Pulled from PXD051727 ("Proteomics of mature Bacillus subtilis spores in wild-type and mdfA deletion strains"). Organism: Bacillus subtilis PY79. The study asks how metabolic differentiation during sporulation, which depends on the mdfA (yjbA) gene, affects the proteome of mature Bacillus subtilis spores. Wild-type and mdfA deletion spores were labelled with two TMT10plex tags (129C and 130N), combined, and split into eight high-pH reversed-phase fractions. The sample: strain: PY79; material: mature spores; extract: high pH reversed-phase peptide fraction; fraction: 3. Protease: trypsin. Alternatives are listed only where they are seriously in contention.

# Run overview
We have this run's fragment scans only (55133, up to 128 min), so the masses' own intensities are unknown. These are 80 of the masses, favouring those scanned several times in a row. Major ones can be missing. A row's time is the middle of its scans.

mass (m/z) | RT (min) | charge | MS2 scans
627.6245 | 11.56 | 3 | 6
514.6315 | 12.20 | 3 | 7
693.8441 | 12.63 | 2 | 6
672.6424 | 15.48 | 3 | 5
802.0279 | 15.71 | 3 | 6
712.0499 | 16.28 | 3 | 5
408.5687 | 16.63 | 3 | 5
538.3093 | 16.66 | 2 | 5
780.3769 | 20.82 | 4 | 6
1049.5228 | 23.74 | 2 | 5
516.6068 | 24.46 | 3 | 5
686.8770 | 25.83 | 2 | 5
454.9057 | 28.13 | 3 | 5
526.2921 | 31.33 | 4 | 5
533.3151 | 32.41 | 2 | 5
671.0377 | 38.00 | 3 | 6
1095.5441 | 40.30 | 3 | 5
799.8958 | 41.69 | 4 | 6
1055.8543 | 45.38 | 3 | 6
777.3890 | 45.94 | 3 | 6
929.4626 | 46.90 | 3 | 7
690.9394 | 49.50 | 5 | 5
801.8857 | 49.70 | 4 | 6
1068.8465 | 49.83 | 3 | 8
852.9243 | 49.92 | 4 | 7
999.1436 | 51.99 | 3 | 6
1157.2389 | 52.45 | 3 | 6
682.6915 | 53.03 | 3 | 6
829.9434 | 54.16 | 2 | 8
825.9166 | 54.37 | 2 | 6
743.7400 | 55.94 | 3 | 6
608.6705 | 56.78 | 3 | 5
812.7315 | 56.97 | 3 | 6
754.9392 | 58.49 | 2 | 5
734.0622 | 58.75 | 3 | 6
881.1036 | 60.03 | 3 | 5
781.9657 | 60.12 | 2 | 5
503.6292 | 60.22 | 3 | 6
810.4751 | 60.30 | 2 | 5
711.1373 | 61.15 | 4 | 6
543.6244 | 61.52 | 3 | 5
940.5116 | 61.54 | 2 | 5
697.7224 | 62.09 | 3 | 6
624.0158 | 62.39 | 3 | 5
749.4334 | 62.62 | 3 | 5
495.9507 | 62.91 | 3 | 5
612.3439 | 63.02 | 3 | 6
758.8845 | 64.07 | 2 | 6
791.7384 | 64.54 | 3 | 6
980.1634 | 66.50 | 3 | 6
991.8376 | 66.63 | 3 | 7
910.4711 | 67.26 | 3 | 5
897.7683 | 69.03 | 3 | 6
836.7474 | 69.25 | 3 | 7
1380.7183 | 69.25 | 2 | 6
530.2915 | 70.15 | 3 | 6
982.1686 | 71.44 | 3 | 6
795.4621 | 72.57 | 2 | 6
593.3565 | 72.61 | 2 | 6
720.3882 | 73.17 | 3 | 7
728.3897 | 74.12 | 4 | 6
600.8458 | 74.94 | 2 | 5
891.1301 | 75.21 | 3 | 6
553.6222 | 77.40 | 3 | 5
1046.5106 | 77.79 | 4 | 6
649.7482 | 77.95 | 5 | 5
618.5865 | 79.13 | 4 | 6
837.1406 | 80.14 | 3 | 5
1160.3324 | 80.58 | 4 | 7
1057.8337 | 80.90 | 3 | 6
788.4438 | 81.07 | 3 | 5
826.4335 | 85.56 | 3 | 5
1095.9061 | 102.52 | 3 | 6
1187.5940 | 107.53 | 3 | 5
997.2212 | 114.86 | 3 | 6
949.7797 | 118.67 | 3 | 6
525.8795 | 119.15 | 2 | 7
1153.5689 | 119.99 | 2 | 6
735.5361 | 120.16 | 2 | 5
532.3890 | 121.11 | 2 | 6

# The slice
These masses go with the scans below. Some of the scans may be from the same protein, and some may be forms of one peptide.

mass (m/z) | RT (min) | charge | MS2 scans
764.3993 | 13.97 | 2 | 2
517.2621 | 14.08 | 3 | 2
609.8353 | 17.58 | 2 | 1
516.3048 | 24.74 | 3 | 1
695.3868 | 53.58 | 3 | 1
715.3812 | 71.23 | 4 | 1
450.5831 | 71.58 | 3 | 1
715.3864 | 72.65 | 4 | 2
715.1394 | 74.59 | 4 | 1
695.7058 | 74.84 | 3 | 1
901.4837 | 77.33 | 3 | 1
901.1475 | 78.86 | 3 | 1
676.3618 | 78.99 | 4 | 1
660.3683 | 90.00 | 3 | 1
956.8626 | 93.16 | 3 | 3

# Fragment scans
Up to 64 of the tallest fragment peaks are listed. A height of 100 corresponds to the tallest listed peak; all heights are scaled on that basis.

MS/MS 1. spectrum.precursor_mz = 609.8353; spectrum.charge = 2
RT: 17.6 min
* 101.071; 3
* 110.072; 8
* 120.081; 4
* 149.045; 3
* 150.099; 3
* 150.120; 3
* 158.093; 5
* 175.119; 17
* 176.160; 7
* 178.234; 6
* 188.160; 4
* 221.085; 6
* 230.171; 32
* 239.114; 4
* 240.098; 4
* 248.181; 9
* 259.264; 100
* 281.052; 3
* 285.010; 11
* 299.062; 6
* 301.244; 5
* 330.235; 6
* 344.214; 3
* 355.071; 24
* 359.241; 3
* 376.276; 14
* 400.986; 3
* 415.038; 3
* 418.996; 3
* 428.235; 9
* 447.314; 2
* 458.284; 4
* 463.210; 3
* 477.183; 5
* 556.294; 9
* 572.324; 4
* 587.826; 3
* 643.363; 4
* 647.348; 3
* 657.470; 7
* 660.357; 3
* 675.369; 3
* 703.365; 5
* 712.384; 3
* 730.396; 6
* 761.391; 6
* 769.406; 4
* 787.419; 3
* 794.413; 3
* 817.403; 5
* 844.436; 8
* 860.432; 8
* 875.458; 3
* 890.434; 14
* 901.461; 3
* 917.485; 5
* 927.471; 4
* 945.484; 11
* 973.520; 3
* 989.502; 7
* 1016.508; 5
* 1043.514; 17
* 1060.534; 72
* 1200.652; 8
Assignments: 175.12 = y1 +R, 647.35 = y7, 761.39 = y8 +N, 890.43 = y9 +E, 458.28 = b2 +[TMT6plex]-VE, 572.32 = b3 +N, 643.36 = b4 +A, 730.40 = b5 +S, 787.42 = b6 +G, 844.44 = b7 +G, 945.48 = b8 +T, 158.09 = y1-17, 712.38 = b5-18, 769.41 = b6-18, 927.47 = b8-18, 301.24 = a1, 917.49 = a8, 230.17 = whole tag
Possible sequences:
- [TMT6plex]-VENASGGTVR: 99%
Source protein: Nucleotide-binding protein BSU11020 (yitK, O06746)

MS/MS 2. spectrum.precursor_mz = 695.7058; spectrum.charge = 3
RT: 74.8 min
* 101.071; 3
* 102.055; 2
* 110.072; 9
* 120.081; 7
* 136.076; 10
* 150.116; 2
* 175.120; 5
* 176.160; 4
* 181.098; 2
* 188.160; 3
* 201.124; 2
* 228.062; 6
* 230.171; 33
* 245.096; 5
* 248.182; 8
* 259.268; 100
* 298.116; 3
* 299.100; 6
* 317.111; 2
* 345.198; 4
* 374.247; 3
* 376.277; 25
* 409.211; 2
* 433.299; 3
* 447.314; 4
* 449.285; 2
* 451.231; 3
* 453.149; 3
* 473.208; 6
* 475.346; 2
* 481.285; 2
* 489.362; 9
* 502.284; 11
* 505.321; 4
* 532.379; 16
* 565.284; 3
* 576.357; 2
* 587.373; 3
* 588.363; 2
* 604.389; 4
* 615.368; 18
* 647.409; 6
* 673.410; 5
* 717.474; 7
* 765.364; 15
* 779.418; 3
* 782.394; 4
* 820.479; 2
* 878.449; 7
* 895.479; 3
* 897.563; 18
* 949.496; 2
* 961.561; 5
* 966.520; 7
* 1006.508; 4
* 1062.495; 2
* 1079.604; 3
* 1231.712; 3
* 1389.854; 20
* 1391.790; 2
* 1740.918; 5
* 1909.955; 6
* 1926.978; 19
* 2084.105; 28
Assignments: 175.12 = y1 +R, 532.38 = y2 +K[TMT6plex], 647.41 = y3 +D, 966.52 = y6 +GFD, 1079.60 = y7 +L, 1391.79 = y10 +AIQ, 1740.92 = y13 +GYE, 345.20 = b1 +[TMT6plex]-D, 565.28 = b3 +GY, 765.36 = b5 +EA, 878.45 = b6 +I, 1006.51 = b7 +Q, 949.50 = y6-17, 101.07 = Imm-Q, 102.06 = Imm-E, 120.08 = Imm-F, 136.08 = Imm-Y, 230.17 = whole tag
Possible sequences:
- [TMT6plex]-DGYEAIQLGFDDK[TMT6plex]R: 99%
Source protein: Large ribosomal subunit protein uL3 (rplC, P42920)

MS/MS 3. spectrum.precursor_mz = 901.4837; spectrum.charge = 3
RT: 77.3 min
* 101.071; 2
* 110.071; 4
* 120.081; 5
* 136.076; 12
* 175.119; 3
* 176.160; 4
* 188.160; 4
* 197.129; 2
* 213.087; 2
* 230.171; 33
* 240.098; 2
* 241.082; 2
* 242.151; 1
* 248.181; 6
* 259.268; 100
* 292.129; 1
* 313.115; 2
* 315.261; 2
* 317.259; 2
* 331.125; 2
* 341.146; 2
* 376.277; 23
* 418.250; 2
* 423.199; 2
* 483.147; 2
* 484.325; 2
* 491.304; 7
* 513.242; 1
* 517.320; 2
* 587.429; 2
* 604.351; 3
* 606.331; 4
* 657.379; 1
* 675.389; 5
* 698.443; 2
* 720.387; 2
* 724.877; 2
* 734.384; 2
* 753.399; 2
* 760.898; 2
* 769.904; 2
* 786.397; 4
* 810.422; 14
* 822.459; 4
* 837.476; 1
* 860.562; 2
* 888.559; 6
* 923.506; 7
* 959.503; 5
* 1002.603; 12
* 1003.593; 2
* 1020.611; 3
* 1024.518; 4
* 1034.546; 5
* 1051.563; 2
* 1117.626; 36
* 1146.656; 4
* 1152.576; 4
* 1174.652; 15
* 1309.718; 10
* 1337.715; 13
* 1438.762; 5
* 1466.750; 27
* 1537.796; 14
Assignments: 376.28 = y1 +K[TMT6plex], 491.30 = y2 +D, 606.33 = y3 +D, 753.40 = y4 +F, 810.42 = y5 +G, 923.51 = y6 +L, 1051.56 = y7 +Q, 587.43 = b1 +[TMT6plex]-K[TMT6plex], 888.56 = b4 +TAE, 1002.60 = b5 +N, 1117.63 = b6 +D, 1174.65 = b7 +G, 1337.72 = b8 +Y, 1466.75 = b9 +E, 1537.80 = b10 +A, 1034.55 = y7-17, 724.88 = b9-18^2, 860.56 = a4, 1146.66 = a7, 1309.72 = a8, 1438.76 = a9, 242.15 = internal IQ, 101.07 = Imm-Q, 120.08 = Imm-F, 136.08 = Imm-Y, 230.17 = whole tag
Possible sequences:
- [TMT6plex]-K[TMT6plex]TAENDGYEAIQLGFDDK[TMT6plex] at M+1: 99%
Source protein: Large ribosomal subunit protein uL3 (rplC, P42920)

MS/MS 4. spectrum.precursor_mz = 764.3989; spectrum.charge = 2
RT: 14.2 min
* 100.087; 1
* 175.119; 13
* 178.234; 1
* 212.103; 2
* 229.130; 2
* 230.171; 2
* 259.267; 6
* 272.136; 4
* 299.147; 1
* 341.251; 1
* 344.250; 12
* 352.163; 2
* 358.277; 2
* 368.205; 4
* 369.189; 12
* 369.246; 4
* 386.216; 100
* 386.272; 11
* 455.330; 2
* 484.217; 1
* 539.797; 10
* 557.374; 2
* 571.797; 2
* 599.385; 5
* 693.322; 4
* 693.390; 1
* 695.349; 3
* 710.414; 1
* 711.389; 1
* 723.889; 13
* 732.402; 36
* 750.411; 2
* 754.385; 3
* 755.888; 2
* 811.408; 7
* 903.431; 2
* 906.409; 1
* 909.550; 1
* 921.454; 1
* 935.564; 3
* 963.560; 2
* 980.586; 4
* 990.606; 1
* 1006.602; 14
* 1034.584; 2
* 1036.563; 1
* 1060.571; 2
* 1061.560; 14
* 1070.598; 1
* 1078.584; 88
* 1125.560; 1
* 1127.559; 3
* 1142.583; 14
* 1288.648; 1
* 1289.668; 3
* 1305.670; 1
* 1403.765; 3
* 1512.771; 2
Assignments: 175.12 = y1 +R, 386.22 = y3 +PN, 754.39 = y7, 386.27 = b1 +[TMT6plex]-R, 1142.58 = b9, 571.80 = b9^2, 272.14 = y2-17, 368.21 = y3-18, 369.19 = y3-17, 484.22 = y4-17, 710.41 = b5-64, 963.56 = b8-64, 1078.58 = b9-64, 1125.56 = b9-17, 358.28 = a1, 455.33 = a2, 732.40 = parent-64^2, 755.89 = parent-17^2, 230.17 = whole tag
Possible sequences:
- [TMT6plex]-RPGSM[Oxidation]GPVDPNR: 90%
Source protein: Large ribosomal subunit protein uL3 (rplC, P42920)

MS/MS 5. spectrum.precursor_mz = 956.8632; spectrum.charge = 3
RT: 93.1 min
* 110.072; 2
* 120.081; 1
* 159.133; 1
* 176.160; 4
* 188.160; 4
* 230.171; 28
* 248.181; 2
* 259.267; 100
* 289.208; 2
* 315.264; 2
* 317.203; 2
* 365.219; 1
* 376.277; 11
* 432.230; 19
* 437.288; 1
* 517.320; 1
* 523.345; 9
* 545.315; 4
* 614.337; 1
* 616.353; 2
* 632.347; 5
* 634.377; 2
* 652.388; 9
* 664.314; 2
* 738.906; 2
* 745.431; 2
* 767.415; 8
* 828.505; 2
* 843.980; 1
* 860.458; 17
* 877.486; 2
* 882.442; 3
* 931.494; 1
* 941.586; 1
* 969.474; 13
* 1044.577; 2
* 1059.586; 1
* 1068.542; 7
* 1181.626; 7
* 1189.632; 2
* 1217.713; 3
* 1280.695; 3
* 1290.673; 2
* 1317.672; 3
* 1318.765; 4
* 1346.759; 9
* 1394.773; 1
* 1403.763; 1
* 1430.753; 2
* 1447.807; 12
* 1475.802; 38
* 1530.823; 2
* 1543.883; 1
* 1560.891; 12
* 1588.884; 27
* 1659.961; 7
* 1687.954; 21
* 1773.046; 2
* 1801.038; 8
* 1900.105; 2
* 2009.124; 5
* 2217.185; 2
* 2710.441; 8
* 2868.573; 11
Assignments: 376.28 = y1 +K[TMT6plex], 523.35 = y2 +F, 652.39 = y3 +E, 767.42 = y4 +D, 882.44 = y5 +D, 969.47 = y6 +S, 1068.54 = y7 +V, 1181.63 = y8 +L, 1280.70 = y9 +V, 2009.12 = y13, 317.20 = b1 +[TMT6plex]-S, 432.23 = b2 +D, 545.32 = b3 +I, 632.35 = b4 +S, 745.43 = b5 +L, 860.46 = b6 +D, 1217.71 = b7 +K[TMT6plex], 1346.76 = b8 +E, 1475.80 = b9 +E, 1588.88 = b10 +L, 1687.95 = b11 +V, 1801.04 = b12 +L, 1900.11 = b13 +V, 2217.19 = b16 +SDD, 634.38 = y3-18, 614.34 = b4-18, 289.21 = a1, 517.32 = a3, 1318.77 = a8, 1447.81 = a9, 1560.89 = a10, 1659.96 = a11, 1773.05 = a12, 2868.57 = parent, 616.35 = internal K[TMT6plex]EE, 120.08 = Imm-F, 230.17 = whole tag
Possible sequences:
- [TMT6plex]-SDISLDK[TMT6plex]EELVLVSDDEFK[TMT6plex]: 99%
Source protein: Nucleotide-binding protein BSU11020 (yitK, O06746)

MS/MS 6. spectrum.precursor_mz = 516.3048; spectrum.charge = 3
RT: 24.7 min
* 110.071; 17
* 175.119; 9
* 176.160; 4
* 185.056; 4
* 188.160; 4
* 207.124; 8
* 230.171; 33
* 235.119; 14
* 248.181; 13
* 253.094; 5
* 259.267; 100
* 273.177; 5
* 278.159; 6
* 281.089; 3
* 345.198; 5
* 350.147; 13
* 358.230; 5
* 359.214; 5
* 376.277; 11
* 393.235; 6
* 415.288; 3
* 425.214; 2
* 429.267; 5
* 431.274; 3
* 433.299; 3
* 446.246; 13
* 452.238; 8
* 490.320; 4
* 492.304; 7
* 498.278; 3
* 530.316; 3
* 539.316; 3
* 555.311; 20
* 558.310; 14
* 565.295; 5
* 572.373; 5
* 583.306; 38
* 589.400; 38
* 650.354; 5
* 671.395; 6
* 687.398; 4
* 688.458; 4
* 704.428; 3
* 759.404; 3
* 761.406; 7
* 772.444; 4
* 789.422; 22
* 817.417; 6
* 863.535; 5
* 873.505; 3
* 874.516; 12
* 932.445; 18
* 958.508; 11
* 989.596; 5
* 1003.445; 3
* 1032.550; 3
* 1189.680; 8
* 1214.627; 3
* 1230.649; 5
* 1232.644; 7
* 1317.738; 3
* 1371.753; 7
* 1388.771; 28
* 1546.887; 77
Assignments: 175.12 = y1 +R, 589.40 = y3 +GK[TMT6plex], 704.43 = y4 +D, 989.60 = y7 +LTA, 1189.68 = y9 +AE, 358.23 = b1 +[TMT6plex]-Q, 429.27 = b2 +A, 558.31 = b3 +E, 671.40 = b4 +L, 772.44 = b5 +T, 958.51 = b7 +AD, 572.37 = y3-17, 687.40 = y4-17, 530.32 = a3, 230.17 = whole tag
Possible sequences:
- [TMT6plex]-QAELTADGK[TMT6plex]R: 99%
Source protein: Catechol-2,3-dioxygenase (catE, P54721)

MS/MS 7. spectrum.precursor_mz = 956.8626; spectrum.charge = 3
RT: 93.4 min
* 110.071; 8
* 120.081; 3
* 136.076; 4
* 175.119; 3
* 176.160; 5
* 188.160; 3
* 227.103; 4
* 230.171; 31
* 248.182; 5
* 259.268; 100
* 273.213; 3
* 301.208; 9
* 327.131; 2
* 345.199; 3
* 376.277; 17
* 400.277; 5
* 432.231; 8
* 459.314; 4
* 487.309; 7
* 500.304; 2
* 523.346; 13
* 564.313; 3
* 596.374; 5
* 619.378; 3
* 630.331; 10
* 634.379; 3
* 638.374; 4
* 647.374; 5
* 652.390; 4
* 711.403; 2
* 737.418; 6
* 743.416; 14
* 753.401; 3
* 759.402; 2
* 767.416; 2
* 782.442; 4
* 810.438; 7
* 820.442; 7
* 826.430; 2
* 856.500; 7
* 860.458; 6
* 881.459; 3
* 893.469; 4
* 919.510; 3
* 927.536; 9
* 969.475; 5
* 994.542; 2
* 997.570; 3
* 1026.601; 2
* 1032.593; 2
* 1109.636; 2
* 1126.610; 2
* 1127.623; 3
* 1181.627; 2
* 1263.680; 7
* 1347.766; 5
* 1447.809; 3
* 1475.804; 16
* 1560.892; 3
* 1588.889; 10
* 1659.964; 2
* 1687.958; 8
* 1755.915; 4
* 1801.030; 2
The same precursor as scan 5 and at about the same time. Shared peaks include scan 5's b11, b12, y1, y2, y3, y4, y6 and y8.
Assignments: 376.28 = y1 +K[TMT6plex], 523.35 = y2 +F, 652.39 = y3 +E, 767.42 = y4 +D, 969.48 = y6 +SD, 1181.63 = y8 +LV, 432.23 = b2 +[TMT6plex]-SD, 860.46 = b6, 1475.80 = b9 +K[TMT6plex]EE, 1588.89 = b10 +L, 1687.96 = b11 +V, 1801.03 = b12 +L, 634.38 = y3-18, 1263.68 = y9-17, 753.40 = y11-17^2, 1447.81 = a9, 1560.89 = a10, 1659.96 = a11, 120.08 = Imm-F, 230.17 = whole tag
Possible sequences:
- [TMT6plex]-SDISLDK[TMT6plex]EELVLVSDDEFK[TMT6plex]: 99%
Source protein: Nucleotide-binding protein BSU11020 (yitK, O06746)

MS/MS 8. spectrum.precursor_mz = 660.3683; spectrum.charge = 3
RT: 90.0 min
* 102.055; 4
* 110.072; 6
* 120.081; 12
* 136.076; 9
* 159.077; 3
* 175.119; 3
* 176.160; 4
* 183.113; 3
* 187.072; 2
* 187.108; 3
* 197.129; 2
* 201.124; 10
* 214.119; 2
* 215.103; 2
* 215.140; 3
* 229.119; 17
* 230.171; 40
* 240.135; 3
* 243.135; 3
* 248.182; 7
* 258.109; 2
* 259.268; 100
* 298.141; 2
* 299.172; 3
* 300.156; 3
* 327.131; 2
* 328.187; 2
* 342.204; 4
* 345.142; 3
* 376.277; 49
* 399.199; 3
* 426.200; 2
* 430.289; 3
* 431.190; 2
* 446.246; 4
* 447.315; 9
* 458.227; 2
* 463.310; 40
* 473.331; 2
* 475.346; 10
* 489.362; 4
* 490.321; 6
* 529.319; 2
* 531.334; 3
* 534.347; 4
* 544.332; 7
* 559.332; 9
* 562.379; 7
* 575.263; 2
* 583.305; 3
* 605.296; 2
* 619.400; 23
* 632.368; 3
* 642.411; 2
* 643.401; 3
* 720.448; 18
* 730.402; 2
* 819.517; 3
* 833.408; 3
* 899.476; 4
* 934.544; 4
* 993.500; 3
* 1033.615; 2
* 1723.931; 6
Assignments: 376.28 = y1 +K[TMT6plex], 463.31 = y2 +S, 562.38 = y3 +V, 619.40 = y4 +G, 720.45 = y5 +T, 819.52 = y6 +V, 934.54 = y7 +D, 1033.62 = y8 +V, 229.12 = b2 +VE, 342.20 = b3 +I, 833.41 = b8, 201.12 = a2, 258.11 = internal AGE, 300.16 = internal GEI, 328.19 = internal IVD, 345.14 = internal SAGE, 102.06 = Imm-E, 120.08 = Imm-F, 230.17 = whole tag
Possible sequences:
- VEIFSAGEIVDVTGVSK[TMT6plex]: 99%
Source protein: Large ribosomal subunit protein uL3 (rplC, P42920)

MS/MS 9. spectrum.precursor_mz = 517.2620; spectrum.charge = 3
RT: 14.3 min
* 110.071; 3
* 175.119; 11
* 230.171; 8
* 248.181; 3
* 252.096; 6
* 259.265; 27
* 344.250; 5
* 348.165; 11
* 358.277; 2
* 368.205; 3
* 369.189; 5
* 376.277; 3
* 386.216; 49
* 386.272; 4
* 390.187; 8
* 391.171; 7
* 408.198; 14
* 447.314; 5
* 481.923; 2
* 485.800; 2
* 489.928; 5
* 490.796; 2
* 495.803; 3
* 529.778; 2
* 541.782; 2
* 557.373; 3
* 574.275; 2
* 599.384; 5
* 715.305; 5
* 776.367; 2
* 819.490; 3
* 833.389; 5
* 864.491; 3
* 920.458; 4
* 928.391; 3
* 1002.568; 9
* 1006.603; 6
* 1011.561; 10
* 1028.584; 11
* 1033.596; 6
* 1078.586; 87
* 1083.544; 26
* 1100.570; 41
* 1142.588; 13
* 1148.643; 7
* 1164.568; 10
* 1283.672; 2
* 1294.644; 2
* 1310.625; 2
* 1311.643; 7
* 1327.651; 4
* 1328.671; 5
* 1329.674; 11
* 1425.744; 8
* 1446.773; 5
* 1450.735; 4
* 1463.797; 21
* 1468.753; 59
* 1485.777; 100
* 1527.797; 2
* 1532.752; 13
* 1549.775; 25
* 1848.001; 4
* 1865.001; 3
Assignments: 175.12 = y1 +R, 386.22 = y3 +PN, 776.37 = y7, 386.27 = b1 +[TMT6plex]-R, 1164.57 = b9, 368.21 = y3-18, 369.19 = y3-17, 864.49 = b7-64, 1100.57 = b9-64, 574.28 = b9-17^2, 358.28 = a1, 1549.78 = parent, 230.17 = whole tag
Possible sequences:
- [TMT6plex]-RPGSM[Oxidation]GPVDPNR and a sodium ion in place of a proton (+21.982 Da), position not fixed by the fragments: 35%
Source protein: Large ribosomal subunit protein uL3 (rplC, P42920), if the peptide is right

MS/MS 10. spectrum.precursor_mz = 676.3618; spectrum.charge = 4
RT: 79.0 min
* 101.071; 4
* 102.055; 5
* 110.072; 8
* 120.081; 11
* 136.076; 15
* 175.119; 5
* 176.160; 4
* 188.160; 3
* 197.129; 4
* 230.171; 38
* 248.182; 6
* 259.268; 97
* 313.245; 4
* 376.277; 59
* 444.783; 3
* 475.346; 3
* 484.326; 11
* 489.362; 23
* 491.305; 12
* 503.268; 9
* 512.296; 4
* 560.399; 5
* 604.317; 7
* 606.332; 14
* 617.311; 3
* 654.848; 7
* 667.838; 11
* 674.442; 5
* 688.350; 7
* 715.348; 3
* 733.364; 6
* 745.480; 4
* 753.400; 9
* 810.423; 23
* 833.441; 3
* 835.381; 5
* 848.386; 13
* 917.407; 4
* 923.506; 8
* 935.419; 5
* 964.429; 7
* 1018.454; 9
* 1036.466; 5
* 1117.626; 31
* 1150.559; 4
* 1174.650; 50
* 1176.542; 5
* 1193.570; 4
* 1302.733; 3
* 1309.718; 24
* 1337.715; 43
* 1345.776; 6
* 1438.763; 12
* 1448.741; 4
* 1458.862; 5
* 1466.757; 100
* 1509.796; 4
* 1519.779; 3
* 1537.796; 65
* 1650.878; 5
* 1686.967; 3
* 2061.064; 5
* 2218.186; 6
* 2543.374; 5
Assignments: 376.28 = y1 +K[TMT6plex], 491.31 = y2 +D, 606.33 = y3 +D, 753.40 = y4 +F, 810.42 = y5 +G, 923.51 = y6 +L, 444.78 = b4^2, 1117.63 = b6 +ND, 1174.65 = b7 +G, 1337.72 = b8 +Y, 1466.76 = b9 +E, 1537.80 = b10 +A, 1650.88 = b11 +I, 1509.80 = y11-18, 1448.74 = b9-18, 1519.78 = b10-18, 1309.72 = a8, 1438.76 = a9, 101.07 = Imm-Q, 102.06 = Imm-E, 120.08 = Imm-F, 136.08 = Imm-Y, 230.17 = whole tag
Possible sequences:
- [TMT6plex]-K[TMT6plex]TAENDGYEAIQLGFDDK[TMT6plex] at M+1: 95%
Source protein: Large ribosomal subunit protein uL3 (rplC, P42920)

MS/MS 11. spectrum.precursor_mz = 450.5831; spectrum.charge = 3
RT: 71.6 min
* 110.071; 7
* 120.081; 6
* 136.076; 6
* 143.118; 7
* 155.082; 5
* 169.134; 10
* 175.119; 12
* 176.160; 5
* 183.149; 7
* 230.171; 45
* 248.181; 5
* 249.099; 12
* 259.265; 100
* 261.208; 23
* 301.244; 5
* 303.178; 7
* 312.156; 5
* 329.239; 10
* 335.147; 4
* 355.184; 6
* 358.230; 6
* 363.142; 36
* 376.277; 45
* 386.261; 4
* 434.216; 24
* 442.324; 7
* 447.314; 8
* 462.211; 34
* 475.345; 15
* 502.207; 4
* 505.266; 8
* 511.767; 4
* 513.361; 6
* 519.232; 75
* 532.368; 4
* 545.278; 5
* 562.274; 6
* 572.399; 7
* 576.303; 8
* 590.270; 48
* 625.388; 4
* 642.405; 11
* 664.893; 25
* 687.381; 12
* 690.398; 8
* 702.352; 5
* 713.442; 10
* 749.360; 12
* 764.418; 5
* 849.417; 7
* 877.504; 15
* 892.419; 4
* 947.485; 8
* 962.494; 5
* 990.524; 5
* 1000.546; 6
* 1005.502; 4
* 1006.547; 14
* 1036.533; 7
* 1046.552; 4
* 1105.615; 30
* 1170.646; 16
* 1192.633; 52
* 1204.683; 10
Assignments: none made
Possible sequences: unassigned

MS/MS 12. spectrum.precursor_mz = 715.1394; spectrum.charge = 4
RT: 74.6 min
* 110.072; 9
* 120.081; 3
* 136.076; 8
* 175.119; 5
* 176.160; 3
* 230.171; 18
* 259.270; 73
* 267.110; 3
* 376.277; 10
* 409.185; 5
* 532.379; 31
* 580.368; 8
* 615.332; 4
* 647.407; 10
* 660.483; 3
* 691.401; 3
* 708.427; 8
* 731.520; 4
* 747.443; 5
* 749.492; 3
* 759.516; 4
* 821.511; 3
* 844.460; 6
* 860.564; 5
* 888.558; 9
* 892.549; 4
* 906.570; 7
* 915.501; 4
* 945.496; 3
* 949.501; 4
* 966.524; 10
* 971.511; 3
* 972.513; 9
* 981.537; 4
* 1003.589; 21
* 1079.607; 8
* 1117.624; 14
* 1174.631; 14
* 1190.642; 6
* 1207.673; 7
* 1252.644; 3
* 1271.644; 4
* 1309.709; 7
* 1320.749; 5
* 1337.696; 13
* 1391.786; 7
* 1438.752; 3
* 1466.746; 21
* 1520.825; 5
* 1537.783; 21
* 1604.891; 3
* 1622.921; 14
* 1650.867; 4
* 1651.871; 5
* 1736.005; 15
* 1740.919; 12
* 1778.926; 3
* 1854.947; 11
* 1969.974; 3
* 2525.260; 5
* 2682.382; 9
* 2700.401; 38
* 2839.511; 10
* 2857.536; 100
Relative to scan 2, the neutral mass is about 772.43 Da heavier. The peaks in common include scan 2's y1, y2, y3, y6, y7, y10 and y13. Shifted by that mass: scan 2's b1 to 1117.62 (b6 here), b3 to 1337.70 (b8 here), b5 to 1537.78 (b10 here), b6 to 1650.87 (b11 here), b7 to 1778.93 (b12 here).
Assignments: 175.12 = y1 +R, 532.38 = y2 +K[TMT6plex], 647.41 = y3 +D, 966.52 = y6 +GFD, 1079.61 = y7 +L, 1207.67 = y8 +Q, 1320.75 = y9 +I, 1391.79 = y10 +A, 1520.83 = y11 +E, 1740.92 = y13 +GY, 1969.97 = y15 +ND, 759.52 = b3 +[TMT6plex]-K[TMT6plex]TA, 888.56 = b4 +E, 1117.62 = b6 +ND, 1174.63 = b7 +G, 1337.70 = b8 +Y, 1466.75 = b9 +E, 1537.78 = b10 +A, 1650.87 = b11 +I, 1778.93 = b12 +Q, 949.50 = y6-17, 1190.64 = y8-17, 660.48 = a2, 731.52 = a3, 860.56 = a4, 1309.71 = a8, 1438.75 = a9, 2857.54 = parent, 120.08 = Imm-F, 136.08 = Imm-Y, 230.17 = whole tag, 1651.87 = b11 13C
Possible sequences:
- [TMT6plex]-K[TMT6plex]TAENDGYEAIQLGFDDK[TMT6plex]R: 99%
Source protein: Large ribosomal subunit protein uL3 (rplC, P42920)

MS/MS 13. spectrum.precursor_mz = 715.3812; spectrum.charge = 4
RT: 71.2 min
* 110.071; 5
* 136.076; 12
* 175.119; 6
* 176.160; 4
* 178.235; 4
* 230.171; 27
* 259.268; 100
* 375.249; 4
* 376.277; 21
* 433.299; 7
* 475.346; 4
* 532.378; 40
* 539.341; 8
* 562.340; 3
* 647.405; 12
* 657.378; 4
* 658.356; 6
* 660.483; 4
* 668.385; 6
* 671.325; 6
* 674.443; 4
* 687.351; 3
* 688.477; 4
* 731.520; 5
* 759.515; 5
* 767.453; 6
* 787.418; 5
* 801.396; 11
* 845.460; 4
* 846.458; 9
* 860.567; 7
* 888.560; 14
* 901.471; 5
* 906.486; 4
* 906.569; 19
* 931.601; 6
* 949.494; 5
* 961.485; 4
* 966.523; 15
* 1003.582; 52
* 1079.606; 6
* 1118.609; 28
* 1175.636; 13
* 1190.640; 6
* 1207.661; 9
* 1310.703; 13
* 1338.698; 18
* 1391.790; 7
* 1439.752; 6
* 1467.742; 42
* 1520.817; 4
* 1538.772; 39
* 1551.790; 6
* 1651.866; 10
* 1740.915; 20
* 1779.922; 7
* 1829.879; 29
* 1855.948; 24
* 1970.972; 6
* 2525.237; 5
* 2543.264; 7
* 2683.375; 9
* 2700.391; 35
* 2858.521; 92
Against scan 12, the neutral mass is about 0.97 Da heavier. Recurring here: that scan's y1, y2, y3, y6, y7, y8, y10 and y13. Moved by the same mass: scan 12's b6 to 1118.61, b9 to 1467.74, b10 to 1538.77, b11 to 1651.87, b12 to 1779.92.
Assignments: 175.12 = y1 +R, 532.38 = y2 +K[TMT6plex], 647.41 = y3 +D, 966.52 = y6 +GFD, 1079.61 = y7 +L, 1207.66 = y8 +Q, 1391.79 = y10 +AI, 1740.92 = y13 +GYE, 1855.95 = y14 +D, 1970.97 = y15 +N[Deamidated], 688.48 = b2 +[TMT6plex]-K[TMT6plex]T, 759.52 = b3 +A, 888.56 = b4 +E, 1003.58 = b5 +N[Deamidated], 1118.61 = b6 +D, 1175.64 = b7 +G, 1338.70 = b8 +Y, 1467.74 = b9 +E, 1538.77 = b10 +A, 1651.87 = b11 +I, 1779.92 = b12 +Q, 949.49 = y6-17, 1190.64 = y8-17, 660.48 = a2, 731.52 = a3, 860.57 = a4, 1310.70 = a8, 1439.75 = a9, 2858.52 = parent, 136.08 = Imm-Y, 230.17 = whole tag
Possible sequences:
- [TMT6plex]-K[TMT6plex]TAEN[Deamidated]DGYEAIQLGFDDK[TMT6plex]R: 99%
Source protein: Large ribosomal subunit protein uL3 (rplC, P42920)

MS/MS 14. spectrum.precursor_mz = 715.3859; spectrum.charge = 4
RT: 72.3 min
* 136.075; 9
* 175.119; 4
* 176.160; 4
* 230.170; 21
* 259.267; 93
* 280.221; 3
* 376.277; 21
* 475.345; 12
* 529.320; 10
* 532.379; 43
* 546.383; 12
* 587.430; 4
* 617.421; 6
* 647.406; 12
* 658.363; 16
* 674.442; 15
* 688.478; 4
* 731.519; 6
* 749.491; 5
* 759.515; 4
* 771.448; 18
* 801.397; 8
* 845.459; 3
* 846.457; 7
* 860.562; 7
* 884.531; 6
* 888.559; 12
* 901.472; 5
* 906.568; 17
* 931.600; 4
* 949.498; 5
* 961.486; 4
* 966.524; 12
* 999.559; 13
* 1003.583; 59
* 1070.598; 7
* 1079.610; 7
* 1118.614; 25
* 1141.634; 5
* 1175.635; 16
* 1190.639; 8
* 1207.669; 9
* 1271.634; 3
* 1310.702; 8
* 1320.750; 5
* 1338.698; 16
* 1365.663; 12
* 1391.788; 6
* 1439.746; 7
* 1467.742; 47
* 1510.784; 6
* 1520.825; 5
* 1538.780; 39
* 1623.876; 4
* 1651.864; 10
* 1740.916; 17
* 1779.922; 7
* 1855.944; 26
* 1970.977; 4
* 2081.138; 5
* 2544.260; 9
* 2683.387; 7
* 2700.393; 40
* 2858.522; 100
Same precursor as scan 13. Recurring here: scan 13's y3, y6, y7, y8, y10, y13, y14 and y15.
Assignments: 175.12 = y1 +R, 532.38 = y2 +K[TMT6plex], 647.41 = y3 +D, 966.52 = y6 +GFD, 1079.61 = y7 +L, 1207.67 = y8 +Q, 1320.75 = y9 +I, 1391.79 = y10 +A, 1520.83 = y11 +E, 1740.92 = y13 +GY, 1855.94 = y14 +D, 1970.98 = y15 +N[Deamidated], 587.43 = b1 +[TMT6plex]-K[TMT6plex], 688.48 = b2 +T, 759.52 = b3 +A, 888.56 = b4 +E, 1003.58 = b5 +N[Deamidated], 1118.61 = b6 +D, 1175.64 = b7 +G, 1338.70 = b8 +Y, 1467.74 = b9 +E, 1538.78 = b10 +A, 1651.86 = b11 +I, 1779.92 = b12 +Q, 949.50 = y6-17, 1190.64 = y8-17, 731.52 = a3, 860.56 = a4, 1310.70 = a8, 1439.75 = a9, 1510.78 = a10, 1623.88 = a11, 2858.52 = parent, 136.08 = Imm-Y, 230.17 = whole tag
Possible sequences:
- [TMT6plex]-K[TMT6plex]TAEN[Deamidated]DGYEAIQLGFDDK[TMT6plex]R: 99%
Source protein: Large ribosomal subunit protein uL3 (rplC, P42920)

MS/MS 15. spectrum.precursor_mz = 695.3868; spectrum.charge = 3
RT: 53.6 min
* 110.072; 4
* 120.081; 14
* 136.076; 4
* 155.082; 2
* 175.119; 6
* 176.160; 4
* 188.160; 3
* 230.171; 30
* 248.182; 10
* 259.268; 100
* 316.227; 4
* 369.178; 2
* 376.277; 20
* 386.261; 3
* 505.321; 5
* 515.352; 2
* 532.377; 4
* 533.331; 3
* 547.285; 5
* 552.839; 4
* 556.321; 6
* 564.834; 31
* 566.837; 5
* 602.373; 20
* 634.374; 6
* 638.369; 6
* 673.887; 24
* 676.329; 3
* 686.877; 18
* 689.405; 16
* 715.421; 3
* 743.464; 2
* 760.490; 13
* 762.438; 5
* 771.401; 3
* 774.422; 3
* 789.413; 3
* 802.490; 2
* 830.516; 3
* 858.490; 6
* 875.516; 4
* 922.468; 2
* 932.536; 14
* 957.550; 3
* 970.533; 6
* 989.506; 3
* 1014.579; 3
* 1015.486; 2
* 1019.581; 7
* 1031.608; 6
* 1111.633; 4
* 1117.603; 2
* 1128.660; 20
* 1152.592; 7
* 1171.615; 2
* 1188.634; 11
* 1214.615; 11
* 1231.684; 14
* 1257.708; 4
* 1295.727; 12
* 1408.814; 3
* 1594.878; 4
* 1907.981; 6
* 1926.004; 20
Assignments: 175.12 = y1 +R, 547.29 = y5, 676.33 = y6 +E, 789.41 = y7 +I, 1152.59 = y10 +SLY, 1019.58 = b5, 566.84 = b6^2 +L, 1295.73 = b7 +Y, 1408.81 = b8 +I, 1594.88 = b10 +EG, 771.40 = y7-18, 136.08 = Imm-Y, 230.17 = whole tag
Possible sequences:
- [TMT6plex]-EK[TMT6plex]TDSLYIEGVSER: 90%
Source protein: DNA-directed RNA polymerase subunit epsilon (rpoY, O31718)

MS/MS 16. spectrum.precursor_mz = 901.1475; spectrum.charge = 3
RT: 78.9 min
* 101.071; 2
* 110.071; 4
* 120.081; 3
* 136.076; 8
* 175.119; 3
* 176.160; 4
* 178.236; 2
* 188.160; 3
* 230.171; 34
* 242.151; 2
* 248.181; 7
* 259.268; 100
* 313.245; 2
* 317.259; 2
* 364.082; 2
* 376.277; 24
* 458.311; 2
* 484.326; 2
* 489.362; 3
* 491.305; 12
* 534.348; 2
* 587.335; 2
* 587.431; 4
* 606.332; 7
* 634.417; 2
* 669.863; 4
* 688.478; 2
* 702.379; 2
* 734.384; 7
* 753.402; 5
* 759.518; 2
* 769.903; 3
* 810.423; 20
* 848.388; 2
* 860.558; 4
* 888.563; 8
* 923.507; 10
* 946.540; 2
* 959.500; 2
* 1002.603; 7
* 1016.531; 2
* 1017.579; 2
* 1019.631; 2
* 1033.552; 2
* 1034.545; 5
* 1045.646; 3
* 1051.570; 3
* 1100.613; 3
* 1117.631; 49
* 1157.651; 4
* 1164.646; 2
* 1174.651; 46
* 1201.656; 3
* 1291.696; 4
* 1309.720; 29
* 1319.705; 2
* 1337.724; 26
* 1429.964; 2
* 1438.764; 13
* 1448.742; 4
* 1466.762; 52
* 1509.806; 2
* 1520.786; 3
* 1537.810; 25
Compared with scan 12, this peptide measures about 156.11 Da lighter. Recurring here: that scan's b3, b4, b6, b7, b8, b9 and b10. Moved by the same mass: scan 12's y2 to 376.28 (y1 here), y3 to 491.31 (y2 here), y6 to 810.42 (y5 here), y7 to 923.51 (y6 here), y8 to 1051.57 (y7 here).
Assignments: 376.28 = y1 +K[TMT6plex], 491.31 = y2 +D, 606.33 = y3 +D, 753.40 = y4 +F, 810.42 = y5 +G, 923.51 = y6 +L, 1051.57 = y7 +Q, 1164.65 = y8 +I, 587.43 = b1 +[TMT6plex]-K[TMT6plex], 688.48 = b2 +T, 759.52 = b3 +A, 888.56 = b4 +E, 1002.60 = b5 +N, 1117.63 = b6 +D, 1174.65 = b7 +G, 1337.72 = b8 +Y, 1466.76 = b9 +E, 1537.81 = b10 +A, 1033.55 = y7-18, 1034.55 = y7-17, 1100.61 = b6-17, 1319.71 = b8-18, 1448.74 = b9-18, 1309.72 = a8, 1438.76 = a9, 1509.81 = a10, 242.15 = internal IQ, 101.07 = Imm-Q, 120.08 = Imm-F, 136.08 = Imm-Y, 230.17 = whole tag
Possible sequences:
- [TMT6plex]-K[TMT6plex]TAENDGYEAIQLGFDDK[TMT6plex]: 99%
Source protein: Large ribosomal subunit protein uL3 (rplC, P42920)

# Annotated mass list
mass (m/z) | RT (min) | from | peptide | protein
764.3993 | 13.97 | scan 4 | [TMT6plex]-RPGSM[Oxidation]GPVDPNR | rplC
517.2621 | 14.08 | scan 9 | [TMT6plex]-RPGSM[Oxidation]GPVDPNR plus a sodium ion in place of a proton (+21.982 Da), site not determined (only a guess) | rplC, if the peptide is right
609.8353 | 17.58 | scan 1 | [TMT6plex]-VENASGGTVR | yitK
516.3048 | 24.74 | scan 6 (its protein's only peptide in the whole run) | [TMT6plex]-QAELTADGK[TMT6plex]R | catE (rests on one peptide)
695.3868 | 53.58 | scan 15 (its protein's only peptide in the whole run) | [TMT6plex]-EK[TMT6plex]TDSLYIEGVSER | rpoY (rests on one peptide)
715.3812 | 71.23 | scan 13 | [TMT6plex]-K[TMT6plex]TAEN[Deamidated]DGYEAIQLGFDDK[TMT6plex]R | rplC
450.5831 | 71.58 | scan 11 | unlabelled | -
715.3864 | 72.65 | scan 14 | [TMT6plex]-K[TMT6plex]TAEN[Deamidated]DGYEAIQLGFDDK[TMT6plex]R | rplC
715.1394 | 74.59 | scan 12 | [TMT6plex]-K[TMT6plex]TAENDGYEAIQLGFDDK[TMT6plex]R | rplC
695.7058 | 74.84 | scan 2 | [TMT6plex]-DGYEAIQLGFDDK[TMT6plex]R | rplC
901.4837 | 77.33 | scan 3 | [TMT6plex]-K[TMT6plex]TAENDGYEAIQLGFDDK[TMT6plex] at M+1 | rplC
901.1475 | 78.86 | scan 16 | [TMT6plex]-K[TMT6plex]TAENDGYEAIQLGFDDK[TMT6plex] | rplC
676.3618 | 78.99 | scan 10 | [TMT6plex]-K[TMT6plex]TAENDGYEAIQLGFDDK[TMT6plex] at M+1 | rplC
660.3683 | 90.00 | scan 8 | VEIFSAGEIVDVTGVSK[TMT6plex] | rplC
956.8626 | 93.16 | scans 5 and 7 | [TMT6plex]-SDISLDK[TMT6plex]EELVLVSDDEFK[TMT6plex] | yitK

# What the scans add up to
- Scans 1, 5 and 7: 2 peptides of Nucleotide-binding protein BSU11020 (yitK, O06746). These scans cover residues 40-58 and 85-94 of its 163 residues.
- Scans 2, 3, 4, 8, 10, 12, 13, 14 and 16: 5 peptides of Large ribosomal subunit protein uL3 (rplC, P42920). These scans cover residues 39-57, 99-115 and 142-153 of its 209 residues. Scan 9 may belong here too.